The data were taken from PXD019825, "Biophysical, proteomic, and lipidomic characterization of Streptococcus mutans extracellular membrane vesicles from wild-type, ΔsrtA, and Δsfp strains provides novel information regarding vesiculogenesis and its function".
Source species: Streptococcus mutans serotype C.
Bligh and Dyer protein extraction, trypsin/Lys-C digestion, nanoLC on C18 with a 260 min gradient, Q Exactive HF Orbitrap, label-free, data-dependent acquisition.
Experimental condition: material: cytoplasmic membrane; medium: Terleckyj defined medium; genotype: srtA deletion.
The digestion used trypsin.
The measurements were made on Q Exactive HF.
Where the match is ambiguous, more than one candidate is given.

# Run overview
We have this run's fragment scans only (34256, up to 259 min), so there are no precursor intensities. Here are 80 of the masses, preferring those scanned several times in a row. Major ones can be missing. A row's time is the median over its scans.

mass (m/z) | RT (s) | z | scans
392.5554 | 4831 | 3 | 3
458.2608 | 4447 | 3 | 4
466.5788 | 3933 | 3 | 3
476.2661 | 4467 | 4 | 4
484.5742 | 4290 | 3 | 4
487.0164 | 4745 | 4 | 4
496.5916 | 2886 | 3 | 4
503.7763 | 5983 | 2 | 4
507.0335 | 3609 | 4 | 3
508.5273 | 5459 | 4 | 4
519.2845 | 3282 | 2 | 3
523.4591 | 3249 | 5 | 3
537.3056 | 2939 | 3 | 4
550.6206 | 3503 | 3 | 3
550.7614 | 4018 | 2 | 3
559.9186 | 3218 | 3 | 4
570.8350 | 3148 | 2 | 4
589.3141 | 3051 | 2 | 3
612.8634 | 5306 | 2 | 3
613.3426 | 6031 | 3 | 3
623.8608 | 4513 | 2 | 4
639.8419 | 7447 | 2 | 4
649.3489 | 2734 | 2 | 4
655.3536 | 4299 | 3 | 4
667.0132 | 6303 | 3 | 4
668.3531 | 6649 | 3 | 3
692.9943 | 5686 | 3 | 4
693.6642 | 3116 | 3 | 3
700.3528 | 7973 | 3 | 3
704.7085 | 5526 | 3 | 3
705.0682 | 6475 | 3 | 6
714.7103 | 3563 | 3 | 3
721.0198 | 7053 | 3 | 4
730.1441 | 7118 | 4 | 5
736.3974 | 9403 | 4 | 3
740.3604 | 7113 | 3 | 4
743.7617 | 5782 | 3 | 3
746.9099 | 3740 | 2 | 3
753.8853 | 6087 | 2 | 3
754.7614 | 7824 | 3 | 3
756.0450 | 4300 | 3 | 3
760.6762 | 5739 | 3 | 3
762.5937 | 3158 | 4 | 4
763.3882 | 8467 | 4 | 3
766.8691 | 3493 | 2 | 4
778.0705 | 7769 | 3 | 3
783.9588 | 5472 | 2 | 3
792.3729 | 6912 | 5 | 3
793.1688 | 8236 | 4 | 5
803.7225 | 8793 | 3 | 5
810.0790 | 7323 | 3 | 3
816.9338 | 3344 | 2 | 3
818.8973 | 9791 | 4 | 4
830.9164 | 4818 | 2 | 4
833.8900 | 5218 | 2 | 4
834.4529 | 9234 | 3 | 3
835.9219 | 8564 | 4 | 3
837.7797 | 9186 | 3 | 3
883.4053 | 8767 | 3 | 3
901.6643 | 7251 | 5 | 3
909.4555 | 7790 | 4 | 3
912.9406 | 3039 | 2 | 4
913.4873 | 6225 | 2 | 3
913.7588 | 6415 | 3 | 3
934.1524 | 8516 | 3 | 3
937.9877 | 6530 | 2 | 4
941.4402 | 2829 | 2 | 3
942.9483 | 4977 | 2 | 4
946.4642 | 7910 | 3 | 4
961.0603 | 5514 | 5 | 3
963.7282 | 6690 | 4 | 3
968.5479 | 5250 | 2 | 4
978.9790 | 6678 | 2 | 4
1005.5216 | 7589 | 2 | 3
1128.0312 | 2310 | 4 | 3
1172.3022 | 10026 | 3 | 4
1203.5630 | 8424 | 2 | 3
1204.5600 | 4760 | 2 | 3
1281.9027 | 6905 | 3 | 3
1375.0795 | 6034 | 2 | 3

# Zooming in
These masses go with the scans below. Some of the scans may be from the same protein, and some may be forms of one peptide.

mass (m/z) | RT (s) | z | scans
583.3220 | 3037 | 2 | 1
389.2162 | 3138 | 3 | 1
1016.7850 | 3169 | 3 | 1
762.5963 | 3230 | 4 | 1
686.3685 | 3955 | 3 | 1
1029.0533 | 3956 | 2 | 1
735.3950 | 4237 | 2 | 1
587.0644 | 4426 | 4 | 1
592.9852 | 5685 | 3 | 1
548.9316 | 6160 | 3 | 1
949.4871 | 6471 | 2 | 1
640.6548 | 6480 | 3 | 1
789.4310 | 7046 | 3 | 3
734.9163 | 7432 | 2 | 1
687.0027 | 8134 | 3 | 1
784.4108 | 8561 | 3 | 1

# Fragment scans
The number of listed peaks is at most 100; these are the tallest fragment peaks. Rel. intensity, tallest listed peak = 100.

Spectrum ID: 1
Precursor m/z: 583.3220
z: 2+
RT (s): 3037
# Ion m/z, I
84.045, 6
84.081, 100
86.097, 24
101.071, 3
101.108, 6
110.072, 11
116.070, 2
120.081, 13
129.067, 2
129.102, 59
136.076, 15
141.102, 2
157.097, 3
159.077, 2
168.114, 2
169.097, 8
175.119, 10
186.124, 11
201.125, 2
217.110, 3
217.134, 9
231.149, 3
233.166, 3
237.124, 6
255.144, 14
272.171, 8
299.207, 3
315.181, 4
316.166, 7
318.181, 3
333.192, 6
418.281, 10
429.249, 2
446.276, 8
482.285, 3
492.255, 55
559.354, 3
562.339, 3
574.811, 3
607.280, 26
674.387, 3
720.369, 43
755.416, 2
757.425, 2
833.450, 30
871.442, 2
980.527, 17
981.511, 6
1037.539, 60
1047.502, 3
Best hit: KGFLLDGYPR (very high)
Peaks accounted for: 84.081 (immonium K-17), 1037.539 (y9), 492.255 (y4), 720.369 (y6), 833.450 (y7), 607.280 (y5), 86.097 (immonium L/I), 980.527 (y8), 136.076 (immonium Y), 255.144 (y2-17), 120.081 (immonium F), 186.124 (b2), 175.119 (y1), 418.281 (a4), 169.097 (b2-17), 446.276 (b4), 272.171 (y2), 316.166 (b3-17), 101.108 (a1), 333.192 (b3), 315.181 (b3-18), 574.811 (prec-17^2), 559.354 (b5), 674.387 (b6), 318.181 (internal GFL), 168.114 (b2-18), 429.249 (b4-17)

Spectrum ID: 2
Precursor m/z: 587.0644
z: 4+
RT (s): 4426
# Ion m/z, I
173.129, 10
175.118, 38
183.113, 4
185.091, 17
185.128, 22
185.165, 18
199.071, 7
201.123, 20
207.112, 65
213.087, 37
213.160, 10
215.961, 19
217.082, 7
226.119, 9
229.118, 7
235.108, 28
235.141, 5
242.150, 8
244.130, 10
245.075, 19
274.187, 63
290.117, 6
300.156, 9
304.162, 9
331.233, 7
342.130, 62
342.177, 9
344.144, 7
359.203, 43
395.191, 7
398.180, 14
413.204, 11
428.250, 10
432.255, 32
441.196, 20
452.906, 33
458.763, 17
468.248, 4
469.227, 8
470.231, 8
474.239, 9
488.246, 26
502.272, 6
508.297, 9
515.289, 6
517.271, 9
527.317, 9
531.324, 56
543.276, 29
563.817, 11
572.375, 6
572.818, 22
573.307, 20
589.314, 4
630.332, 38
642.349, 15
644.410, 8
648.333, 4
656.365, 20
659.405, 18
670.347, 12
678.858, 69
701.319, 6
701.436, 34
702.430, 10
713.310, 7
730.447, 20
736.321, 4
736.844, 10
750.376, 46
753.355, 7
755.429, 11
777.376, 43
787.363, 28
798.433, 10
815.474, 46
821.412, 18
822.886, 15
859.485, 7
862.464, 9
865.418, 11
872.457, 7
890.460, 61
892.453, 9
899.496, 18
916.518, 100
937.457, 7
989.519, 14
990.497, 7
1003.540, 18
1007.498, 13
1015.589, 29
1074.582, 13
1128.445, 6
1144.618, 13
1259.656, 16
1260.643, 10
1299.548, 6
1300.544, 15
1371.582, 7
Best hit: SFIDKGELVPDEVTNGIVKER (very high)
Peaks accounted for: 916.518 (y8), 678.858 (y12^2), 207.112 (a2), 342.130 (internal PDE), 890.460 (b8), 531.324 (y4), 815.474 (y7), 777.376 (b7), 630.332 (y11^2), 175.118 (y1), 213.087 (internal PD), 701.436 (y6), 452.906 (y12^3), 432.255 (y3), 1015.589 (y9), 235.108 (b2), 572.818 (y10^2), 441.196 (internal VPDE), 573.307 (b5-18), 201.123 (internal VT), 245.075 (internal DE), 185.165 (internal LV-28), 899.496 (y8-17), 458.763 (y8^2), 185.091 (internal PD-28), 1259.656 (y11), 989.519 (b9), 670.347 (y12-17^2), 563.817 (y10-18^2), 428.250 (internal KGEL), 173.129 (internal VT-28), 213.160 (internal LV), 244.130 (internal DK), 508.297 (y9^2), 300.156 (internal GEL), 304.162 (y2), 862.464 (a8), 644.410 (y5), 872.457 (b8-18), 229.118 (internal ID), 217.082 (internal DE-28), 344.144 (internal DEV), 183.113 (internal VT-18), 648.333 (b6)

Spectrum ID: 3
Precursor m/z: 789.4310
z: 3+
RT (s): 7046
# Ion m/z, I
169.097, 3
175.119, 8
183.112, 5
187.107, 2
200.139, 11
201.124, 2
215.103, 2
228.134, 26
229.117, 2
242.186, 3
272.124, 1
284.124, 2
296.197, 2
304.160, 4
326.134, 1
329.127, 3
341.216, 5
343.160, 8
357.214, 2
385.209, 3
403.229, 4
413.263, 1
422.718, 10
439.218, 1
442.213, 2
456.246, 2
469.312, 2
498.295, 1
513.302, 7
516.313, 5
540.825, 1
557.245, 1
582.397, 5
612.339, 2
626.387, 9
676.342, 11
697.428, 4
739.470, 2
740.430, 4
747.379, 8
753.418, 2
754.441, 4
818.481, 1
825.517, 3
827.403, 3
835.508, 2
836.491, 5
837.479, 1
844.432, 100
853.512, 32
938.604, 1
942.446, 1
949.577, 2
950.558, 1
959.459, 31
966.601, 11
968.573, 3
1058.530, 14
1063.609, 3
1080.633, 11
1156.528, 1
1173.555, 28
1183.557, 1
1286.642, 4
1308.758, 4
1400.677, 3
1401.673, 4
Best hit: LNLKLDGVINIDVDPAC(+57.02)LVER (very high)
Peaks accounted for: 844.432 (y7), 853.512 (b8), 959.459 (y8), 1173.555 (y10), 228.134 (b2), 1058.530 (y9), 966.601 (b9), 1080.633 (b10), 676.342 (y5), 200.139 (a2), 422.718 (y7^2), 175.119 (y1), 747.379 (y6), 343.160 (internal NID), 582.397 (b5), 516.313 (y4), 341.216 (b3), 836.491 (b8-17), 754.441 (b7), 1286.642 (y11), 697.428 (b6), 403.229 (y3), 1401.673 (y12 isotope), 304.160 (y2), 1308.758 (b12), 1063.609 (b10-17), 385.209 (internal LDGV), 827.403 (y7-17), 242.186 (internal LK), 169.097 (internal PA), 1400.677 (y12), 329.127 (internal PAC(+57.02)), 825.517 (a8), 229.117 (internal LD), 187.107 (internal DV-28), 357.214 (internal KLD), 201.124 (internal LD-28), 469.312 (b4), 456.246 (internal INID), 215.103 (internal DV), 949.577 (b9-17), 442.213 (internal PAC(+57.02)L), 284.124 (internal DPA), 835.508 (b8-18), 753.418 (b14-17^2), 540.825 (b10^2), 1156.528 (y10-17), 938.604 (a9), 272.124 (internal DGV), 498.295 (y4-18)

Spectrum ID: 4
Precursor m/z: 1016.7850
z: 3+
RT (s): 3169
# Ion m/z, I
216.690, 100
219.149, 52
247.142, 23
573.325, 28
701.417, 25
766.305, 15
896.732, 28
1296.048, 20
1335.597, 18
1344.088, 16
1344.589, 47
Best hit: VFNPPADYN(+0.98)EDDYYQREDDKPETVK (low); VFNPPADYNEDDYYQ(+0.98)REDDKPETVK (very low)
Peaks accounted for (first sequence): 219.149 (a2), 1344.589 (y22^2), 573.325 (y5), 701.417 (y6), 247.142 (b2), 1296.048 (y21^2), 1335.597 (y22-18^2)

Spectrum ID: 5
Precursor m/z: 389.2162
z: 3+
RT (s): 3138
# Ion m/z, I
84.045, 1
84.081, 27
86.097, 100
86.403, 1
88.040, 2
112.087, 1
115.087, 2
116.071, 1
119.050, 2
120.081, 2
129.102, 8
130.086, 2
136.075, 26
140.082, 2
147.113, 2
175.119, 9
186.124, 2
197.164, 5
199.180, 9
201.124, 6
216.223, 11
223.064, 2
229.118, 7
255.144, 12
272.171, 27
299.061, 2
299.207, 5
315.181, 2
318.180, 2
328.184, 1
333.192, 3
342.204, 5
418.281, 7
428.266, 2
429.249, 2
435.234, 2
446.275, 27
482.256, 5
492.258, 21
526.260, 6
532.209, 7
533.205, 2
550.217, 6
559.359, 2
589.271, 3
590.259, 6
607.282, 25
The same neutral mass as scan 1, at another charge, but 2 min later. Shared peaks include that scan's b2, b3, b4, b5, y1, y2, y4 and y5.
Best hit: KGFLLDGYPR (very high)
Peaks accounted for: 86.097 (immonium L/I), 84.081 (immonium K-17), 446.275 (b4), 272.171 (y2), 136.075 (immonium Y), 607.282 (y5), 492.258 (y4), 255.144 (y2-17), 175.119 (y1), 418.281 (a4), 229.118 (internal LD), 590.259 (y5-17), 201.124 (internal LD-28), 342.204 (internal LLD), 482.256 (y8-17^2), 589.271 (y5-18), 333.192 (b3), 559.359 (b5), 429.249 (b4-17), 435.234 (y3), 318.180 (internal GFL), 186.124 (b2), 428.266 (b4-18), 315.181 (b3-18), 120.081 (immonium F), 88.040 (immonium D), 112.087 (immonium R-17)

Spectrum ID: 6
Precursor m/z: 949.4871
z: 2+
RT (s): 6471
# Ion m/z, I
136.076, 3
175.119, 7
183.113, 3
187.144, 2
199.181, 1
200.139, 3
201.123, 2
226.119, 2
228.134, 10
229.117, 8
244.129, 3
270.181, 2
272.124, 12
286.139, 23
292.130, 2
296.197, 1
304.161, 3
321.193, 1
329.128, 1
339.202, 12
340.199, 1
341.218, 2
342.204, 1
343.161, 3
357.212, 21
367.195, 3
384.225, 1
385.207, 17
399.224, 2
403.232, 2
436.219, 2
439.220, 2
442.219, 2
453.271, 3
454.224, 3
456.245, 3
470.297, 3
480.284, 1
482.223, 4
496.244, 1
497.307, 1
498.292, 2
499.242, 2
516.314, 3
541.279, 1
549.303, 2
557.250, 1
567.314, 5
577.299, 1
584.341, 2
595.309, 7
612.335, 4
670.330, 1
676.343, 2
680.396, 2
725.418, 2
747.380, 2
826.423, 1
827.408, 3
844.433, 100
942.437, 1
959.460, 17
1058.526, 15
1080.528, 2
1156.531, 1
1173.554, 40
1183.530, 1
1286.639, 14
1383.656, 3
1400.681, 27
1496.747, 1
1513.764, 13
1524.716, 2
Compared with scan 3, the neutral mass is about 468.31 Da lighter. Shared peaks include that scan's y5, y6, y7, y8, y9, y10, y11 and y12. Shifted by that mass: scan 3's b6 to 229.117 (b2 here), b8 to 385.207 (b4 here), b9 to 498.292 (b5 here), b10 to 612.335 (b6 here).
Best hit: LDGVINIDVDPAC(+57.02)LVER (very high)
Peaks accounted for: 844.433 (y7), 1173.554 (y10), 1400.681 (y12), 286.139 (b3), 357.212 (a4), 385.207 (b4), 959.460 (y8), 1058.526 (y9), 1286.639 (y11), 1513.764 (y13), 272.124 (internal DGV), 228.134 (internal IN), 229.117 (b2), 595.309 (b6-17), 175.119 (y1), 612.335 (b6), 200.139 (internal IN-28), 1383.656 (y12-17), 304.161 (y2), 827.408 (y7-17), 516.314 (y4), 367.195 (b4-18), 470.297 (a5), 343.161 (internal NID), 456.245 (internal INID), 341.218 (internal INI), 270.181 (internal GVI), 403.232 (y3), 201.123 (a2), 498.292 (b5), 676.343 (y5), 725.418 (b7), 584.341 (a6), 747.380 (y6), 541.279 (internal PAC(+57.02)LV), 480.284 (b5-18), 384.225 (internal GVIN), 342.204 (internal LVE), 942.437 (y8-17), 329.128 (internal PAC(+57.02)), 1156.531 (y10-17), 826.423 (y7-18), 1496.747 (y13-17)

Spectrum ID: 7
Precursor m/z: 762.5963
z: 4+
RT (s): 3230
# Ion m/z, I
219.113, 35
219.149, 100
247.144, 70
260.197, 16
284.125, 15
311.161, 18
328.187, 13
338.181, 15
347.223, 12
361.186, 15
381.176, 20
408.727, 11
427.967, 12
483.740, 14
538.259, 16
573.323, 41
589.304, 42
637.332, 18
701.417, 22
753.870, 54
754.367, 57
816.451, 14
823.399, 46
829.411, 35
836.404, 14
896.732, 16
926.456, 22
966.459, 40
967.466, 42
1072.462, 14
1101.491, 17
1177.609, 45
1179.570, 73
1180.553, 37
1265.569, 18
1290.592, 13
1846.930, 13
Best hit: VFNPPADYNEDDYYQREDDKPETVK (high)
Peaks accounted for: 219.149 (a2), 247.144 (b2), 754.367 (y12^2), 573.323 (y5), 701.417 (y6), 381.176 (internal PPAD), 311.161 (y8^3), 538.259 (b5-17), 284.125 (internal PAD), 361.186 (b3), 1072.462 (y17^2), 816.451 (y7), 347.223 (y3), 408.727 (y7^2)

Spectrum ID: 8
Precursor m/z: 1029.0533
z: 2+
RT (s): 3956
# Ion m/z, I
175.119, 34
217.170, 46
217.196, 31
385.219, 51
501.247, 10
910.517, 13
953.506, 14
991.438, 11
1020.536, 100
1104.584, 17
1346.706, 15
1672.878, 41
Best hit: RLDVNIAQGHPIIEYYR (high)
Peaks accounted for: 1020.536 (prec-17^2), 385.219 (b3), 1672.878 (y14), 175.119 (y1), 1104.584 (b10), 1346.706 (y11), 953.506 (y7), 910.517 (b8), 501.247 (y3)

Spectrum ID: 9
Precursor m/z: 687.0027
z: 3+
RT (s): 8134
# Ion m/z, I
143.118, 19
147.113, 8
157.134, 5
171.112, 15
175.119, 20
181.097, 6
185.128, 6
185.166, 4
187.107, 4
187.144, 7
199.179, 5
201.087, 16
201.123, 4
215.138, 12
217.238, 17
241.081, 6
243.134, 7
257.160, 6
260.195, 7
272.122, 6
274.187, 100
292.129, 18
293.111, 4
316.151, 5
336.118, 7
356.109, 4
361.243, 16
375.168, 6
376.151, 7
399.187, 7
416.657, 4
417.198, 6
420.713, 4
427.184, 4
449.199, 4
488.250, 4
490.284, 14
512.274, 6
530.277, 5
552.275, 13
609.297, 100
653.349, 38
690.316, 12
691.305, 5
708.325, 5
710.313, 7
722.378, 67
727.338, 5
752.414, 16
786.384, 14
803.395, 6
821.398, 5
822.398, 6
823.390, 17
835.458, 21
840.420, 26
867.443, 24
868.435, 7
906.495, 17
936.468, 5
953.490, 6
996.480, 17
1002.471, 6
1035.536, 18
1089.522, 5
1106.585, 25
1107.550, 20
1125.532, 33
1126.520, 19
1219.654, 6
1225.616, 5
Best hit: YQTISDLIEEDVYETLK (high)
Peaks accounted for: 653.349 (y5), 1125.532 (y9), 867.443 (y7), 292.129 (b2), 996.480 (y8), 361.243 (y3), 752.414 (y6), 490.284 (y4), 690.316 (b6-18), 147.113 (y1), 376.151 (b3-17), 260.195 (y2), 803.395 (b7-18), 375.168 (b3-18), 417.198 (internal TISD), 822.398 (b7 isotope), 821.398 (b7), 316.151 (internal ISD), 708.325 (b6), 488.250 (b4-18)
Likely also present: AVDNVNNIIAEALIGYDVR, 3+, precursor 687.03. Ions: 171.112 (b2), 175.119 (y1), 274.187 (y2), 552.275 (y4), 609.297 (y5), 722.378 (y6), 727.338 (b7), 835.458 (y7), 840.420 (b8), 906.495 (y8), 1035.536 (y9), 1106.585 (y10)

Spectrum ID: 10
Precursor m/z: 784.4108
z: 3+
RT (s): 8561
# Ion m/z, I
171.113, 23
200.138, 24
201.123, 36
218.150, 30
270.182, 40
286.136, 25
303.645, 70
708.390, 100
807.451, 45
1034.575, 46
Best hit: GLVYDIEGNQDINLVFETIAK (high)
Peaks accounted for: 708.390 (y6), 1034.575 (y9), 807.451 (y7), 270.182 (b3), 201.123 (y2-17), 218.150 (y2), 200.138 (y2-18), 171.113 (b2)

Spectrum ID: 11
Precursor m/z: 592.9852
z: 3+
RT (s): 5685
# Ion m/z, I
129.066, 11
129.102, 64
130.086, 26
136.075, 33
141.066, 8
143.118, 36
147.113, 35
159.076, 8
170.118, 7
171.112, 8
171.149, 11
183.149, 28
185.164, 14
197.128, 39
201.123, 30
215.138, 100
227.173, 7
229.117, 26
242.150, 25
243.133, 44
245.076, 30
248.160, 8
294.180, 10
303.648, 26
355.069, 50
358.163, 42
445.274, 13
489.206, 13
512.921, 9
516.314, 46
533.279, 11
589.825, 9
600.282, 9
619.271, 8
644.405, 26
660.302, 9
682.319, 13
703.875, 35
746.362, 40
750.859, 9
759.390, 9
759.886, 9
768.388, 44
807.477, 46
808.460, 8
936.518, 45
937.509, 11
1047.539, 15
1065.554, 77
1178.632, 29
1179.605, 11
Best hit: AGLEDLLEEYKAGQLK (very high)
Peaks accounted for: 215.138 (internal LE-28), 1065.554 (y9), 129.102 (y1-18), 807.477 (y7), 516.314 (y5), 936.518 (y8), 768.388 (y13^2), 243.133 (internal LE), 358.163 (internal LED), 143.118 (internal GL-28), 147.113 (y1), 703.875 (y12^2), 136.075 (immonium Y), 245.076 (internal ED), 201.123 (internal DL-28), 1178.632 (y10), 229.117 (internal DL), 644.405 (y6), 130.086 (y1-17), 242.150 (b3), 1047.539 (y9-18), 445.274 (y4), 129.066 (b2), 533.279 (y9^2), 589.825 (y10^2), 759.886 (y13-17^2), 759.390 (b14^2), 750.859 (b14-17^2), 171.112 (internal GL), 227.173 (internal LL)

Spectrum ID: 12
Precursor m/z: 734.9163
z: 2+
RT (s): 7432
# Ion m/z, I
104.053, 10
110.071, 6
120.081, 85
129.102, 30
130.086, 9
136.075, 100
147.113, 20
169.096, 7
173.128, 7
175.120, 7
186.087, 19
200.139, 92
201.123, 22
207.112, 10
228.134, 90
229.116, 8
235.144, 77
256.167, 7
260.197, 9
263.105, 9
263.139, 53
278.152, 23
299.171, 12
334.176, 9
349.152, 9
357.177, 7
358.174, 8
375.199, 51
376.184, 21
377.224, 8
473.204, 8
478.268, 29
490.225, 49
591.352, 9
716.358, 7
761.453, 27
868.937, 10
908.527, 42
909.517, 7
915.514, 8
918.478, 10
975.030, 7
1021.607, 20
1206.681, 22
Best hit: VYANLFGLLTVMK (very high)
Peaks accounted for: 136.075 (immonium Y), 200.139 (internal NL-28), 228.134 (internal NL), 120.081 (immonium F), 235.144 (a2), 263.139 (b2), 375.199 (internal NLF), 908.527 (y8), 129.102 (y1-18), 478.268 (y4), 761.453 (y7), 278.152 (y2), 201.123 (internal TV), 1206.681 (y11), 1021.607 (y9), 147.113 (y1), 186.087 (internal AN), 299.171 (internal ANL), 104.053 (immonium M), 349.152 (internal YAN), 591.352 (y5), 130.086 (y1-17), 334.176 (b3), 377.224 (y3), 173.128 (internal TV-28)

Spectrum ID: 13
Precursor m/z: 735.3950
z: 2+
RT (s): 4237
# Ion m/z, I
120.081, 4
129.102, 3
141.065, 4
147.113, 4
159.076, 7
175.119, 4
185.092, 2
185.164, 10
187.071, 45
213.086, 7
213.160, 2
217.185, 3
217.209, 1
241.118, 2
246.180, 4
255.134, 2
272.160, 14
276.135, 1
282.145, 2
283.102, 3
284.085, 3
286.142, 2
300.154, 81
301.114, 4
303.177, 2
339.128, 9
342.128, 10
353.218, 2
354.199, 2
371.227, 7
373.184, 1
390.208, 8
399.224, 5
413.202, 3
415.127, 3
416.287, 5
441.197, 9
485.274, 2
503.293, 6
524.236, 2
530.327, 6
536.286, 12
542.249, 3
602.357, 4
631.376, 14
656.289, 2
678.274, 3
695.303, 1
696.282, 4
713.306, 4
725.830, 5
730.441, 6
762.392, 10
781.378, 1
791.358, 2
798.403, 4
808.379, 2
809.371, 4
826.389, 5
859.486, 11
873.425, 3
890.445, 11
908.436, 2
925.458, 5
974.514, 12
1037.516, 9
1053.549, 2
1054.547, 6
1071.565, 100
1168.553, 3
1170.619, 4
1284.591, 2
Best hit: GELVPDEVTNGIVK (very high)
Peaks accounted for: 1071.565 (y10), 300.154 (b3), 187.071 (b2), 631.376 (y6), 272.160 (a3), 536.286 (y10^2), 974.514 (y9), 859.486 (y8), 342.128 (internal PDE), 185.164 (internal LV-28), 441.197 (internal VPDE), 371.227 (a4), 213.086 (internal PD), 159.076 (a2), 530.327 (y5), 730.441 (y7), 1054.547 (y10-17), 416.287 (y4), 399.224 (b4), 246.180 (y2), 147.113 (y1), 129.102 (y1-18), 656.289 (internal PDEVTN), 282.145 (b3-18), 213.160 (internal LV), 1053.549 (y10-18), 185.092 (internal PD-28)

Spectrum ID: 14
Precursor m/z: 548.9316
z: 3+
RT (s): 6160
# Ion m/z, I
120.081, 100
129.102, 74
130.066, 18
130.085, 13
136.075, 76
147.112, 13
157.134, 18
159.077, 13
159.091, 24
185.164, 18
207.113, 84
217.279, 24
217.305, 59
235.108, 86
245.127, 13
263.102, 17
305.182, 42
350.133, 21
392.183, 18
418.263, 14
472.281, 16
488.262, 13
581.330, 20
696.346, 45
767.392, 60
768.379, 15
Best hit: DFSNATELADYLASK (very high)
Peaks accounted for: 120.081 (immonium F), 235.108 (a2), 136.075 (immonium Y), 129.102 (y1-18), 767.392 (y7), 696.346 (y6), 305.182 (y3), 350.133 (b3), 581.330 (y5), 392.183 (internal DYL), 263.102 (b2), 418.263 (y4), 159.077 (internal AS), 147.112 (y1), 130.085 (y1-17)

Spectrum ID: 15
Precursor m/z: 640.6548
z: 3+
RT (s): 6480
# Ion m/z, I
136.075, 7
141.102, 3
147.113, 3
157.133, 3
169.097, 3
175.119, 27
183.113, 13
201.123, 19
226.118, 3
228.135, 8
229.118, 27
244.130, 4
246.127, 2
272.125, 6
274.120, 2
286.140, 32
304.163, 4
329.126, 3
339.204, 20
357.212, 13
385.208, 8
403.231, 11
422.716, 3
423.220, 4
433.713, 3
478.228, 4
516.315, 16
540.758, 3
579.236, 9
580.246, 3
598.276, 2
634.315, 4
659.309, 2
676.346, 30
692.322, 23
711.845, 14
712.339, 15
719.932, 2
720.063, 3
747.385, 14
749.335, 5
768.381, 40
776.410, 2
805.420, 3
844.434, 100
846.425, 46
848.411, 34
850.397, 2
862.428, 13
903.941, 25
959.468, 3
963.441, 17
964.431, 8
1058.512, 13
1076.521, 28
Relative to scan 6, the neutral mass is about 21.98 Da heavier. Shared peaks include scan 6's y1, y2, y3, y4, y5, y6, y7 and y8.
Best hit: LDGVINIDVDPAC(+57.02)LVER + a sodium ion in place of a proton (+21.982 Da) (site open) (high)
Peaks accounted for: 844.434 (y7), 846.425 (y15^2), 768.381 (y13^2), 286.140 (b3), 676.346 (y5), 1076.521 (b10), 175.119 (y1), 229.118 (b2), 903.941 (y16^2), 201.123 (a2), 516.315 (y4), 747.385 (y6), 711.845 (y12^2), 862.428 (b8), 357.212 (a4), 403.231 (y3), 228.135 (internal IN), 385.208 (b4), 272.125 (internal DGV), 304.163 (y2), 478.228 (internal INID(+21.98)), 959.468 (y8), 141.102 (internal PA-28), 422.716 (y7^2), 169.097 (internal PA), 329.126 (internal PAC(+57.02)), 598.276 (y10^2), 274.120 (internal C(+57.02)L), 246.127 (internal C(+57.02)L-28)

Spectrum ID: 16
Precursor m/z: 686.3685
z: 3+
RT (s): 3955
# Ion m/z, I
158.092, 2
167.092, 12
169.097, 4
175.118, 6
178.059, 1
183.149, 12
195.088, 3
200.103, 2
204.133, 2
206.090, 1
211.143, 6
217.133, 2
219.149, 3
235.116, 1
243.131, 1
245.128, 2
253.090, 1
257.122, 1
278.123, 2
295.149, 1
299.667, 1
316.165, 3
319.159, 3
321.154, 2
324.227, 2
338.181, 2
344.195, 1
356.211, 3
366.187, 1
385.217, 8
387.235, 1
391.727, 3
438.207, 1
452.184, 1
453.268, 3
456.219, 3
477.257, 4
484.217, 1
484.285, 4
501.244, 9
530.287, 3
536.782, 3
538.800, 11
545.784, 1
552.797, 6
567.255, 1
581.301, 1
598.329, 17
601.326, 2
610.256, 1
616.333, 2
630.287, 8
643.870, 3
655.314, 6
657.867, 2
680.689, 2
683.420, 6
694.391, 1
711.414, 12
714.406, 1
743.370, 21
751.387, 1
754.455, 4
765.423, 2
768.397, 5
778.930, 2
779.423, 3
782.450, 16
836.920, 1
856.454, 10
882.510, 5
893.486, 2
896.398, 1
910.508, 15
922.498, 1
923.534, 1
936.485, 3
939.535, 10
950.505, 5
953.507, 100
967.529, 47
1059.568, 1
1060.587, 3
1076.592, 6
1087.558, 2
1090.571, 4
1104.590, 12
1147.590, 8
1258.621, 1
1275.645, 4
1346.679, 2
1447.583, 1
Same neutral mass as scan 8, at another charge and at about the same time. The peaks in common include that scan's b3, b8, b10, y1, y3, y7 and y11.
Best hit: RLDVNIAQGHPIIEYYR (very high)
Peaks accounted for: 953.507 (y7), 967.529 (b9), 743.370 (y5), 598.329 (b5), 782.450 (b7), 910.508 (b8), 1104.590 (b10), 711.414 (b6), 167.092 (internal GH-28), 183.149 (internal PI-28), 856.454 (y6), 939.535 (a9), 501.244 (y3), 1147.590 (y9), 385.217 (b3), 630.287 (y4), 1076.592 (a10), 211.143 (internal PI), 683.420 (a6), 175.118 (y1), 552.797 (b10^2), 950.505 (b9-17), 882.510 (a8), 484.285 (b4), 477.257 (y7^2), 754.455 (a7), 1090.571 (y8), 1275.645 (y10), 453.268 (internal PIIE), 936.485 (y7-17), 536.782 (y8-18^2), 195.088 (internal GH), 391.727 (b7^2), 356.211 (b6^2), 1346.679 (y11), 778.930 (b14^2), 321.154 (y2-17), 680.689 (prec-17^3), 657.867 (b12^2), 601.326 (b11^2), 765.423 (b7-17), 324.227 (internal PII), 893.486 (b8-17), 616.333 (internal PIIEY), 158.092 (y1-17), 1087.558 (b10-17), 338.181 (y2), 200.103 (internal AQ), 545.784 (y8^2), 581.301 (b5-17), 714.406 (b13^2), 1258.621 (y10-17), 694.391 (b6-17), 257.122 (internal AQG), 299.667 (b5^2), 243.131 (internal IE), 484.217 (y3-17)

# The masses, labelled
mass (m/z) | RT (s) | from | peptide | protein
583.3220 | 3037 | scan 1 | KGFLLDGYPR | adk
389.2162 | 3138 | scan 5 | KGFLLDGYPR | adk
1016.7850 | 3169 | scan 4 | VFNPPADYN(+0.98)EDDYYQREDDKPETVK (only a guess) | adk, if the peptide is right
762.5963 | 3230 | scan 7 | VFNPPADYNEDDYYQREDDKPETVK | adk
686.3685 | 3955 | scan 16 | RLDVNIAQGHPIIEYYR | adk
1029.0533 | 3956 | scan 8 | RLDVNIAQGHPIIEYYR | adk
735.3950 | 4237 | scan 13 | GELVPDEVTNGIVK | adk
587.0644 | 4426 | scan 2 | SFIDKGELVPDEVTNGIVKER | adk
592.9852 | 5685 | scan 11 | AGLEDLLEEYKAGQLK | argH
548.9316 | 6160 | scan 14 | DFSNATELADYLASK | argH
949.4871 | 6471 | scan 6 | LDGVINIDVDPAC(+57.02)LVER | adk
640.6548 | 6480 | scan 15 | LDGVINIDVDPAC(+57.02)LVER and a sodium ion in place of a proton (+21.982 Da), position not fixed by the fragments | adk
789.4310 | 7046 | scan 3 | LNLKLDGVINIDVDPAC(+57.02)LVER | adk
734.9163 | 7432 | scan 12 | VYANLFGLLTVMK | argH
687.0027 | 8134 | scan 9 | YQTISDLIEEDVYETLK | argH
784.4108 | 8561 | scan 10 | GLVYDIEGNQDINLVFETIAK | adk

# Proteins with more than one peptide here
- Scans 1, 2, 3, 5, 6, 7, 8, 10, 13, 15 and 16: 8 peptides of Adenylate kinase (adk, Q8DS33). These scans cover residues 51-71, 80-89, 104-124, 141-165, 167-183 and 186-206 of its 212 residues. Scan 4 may belong here too.
- Scans 9, 11, 12 and 14: 4 peptides of Argininosuccinate lyase (argH, Q8DVX5). These scans cover residues 65-80, 303-315, 367-381 and 414-430 of its 460 residues.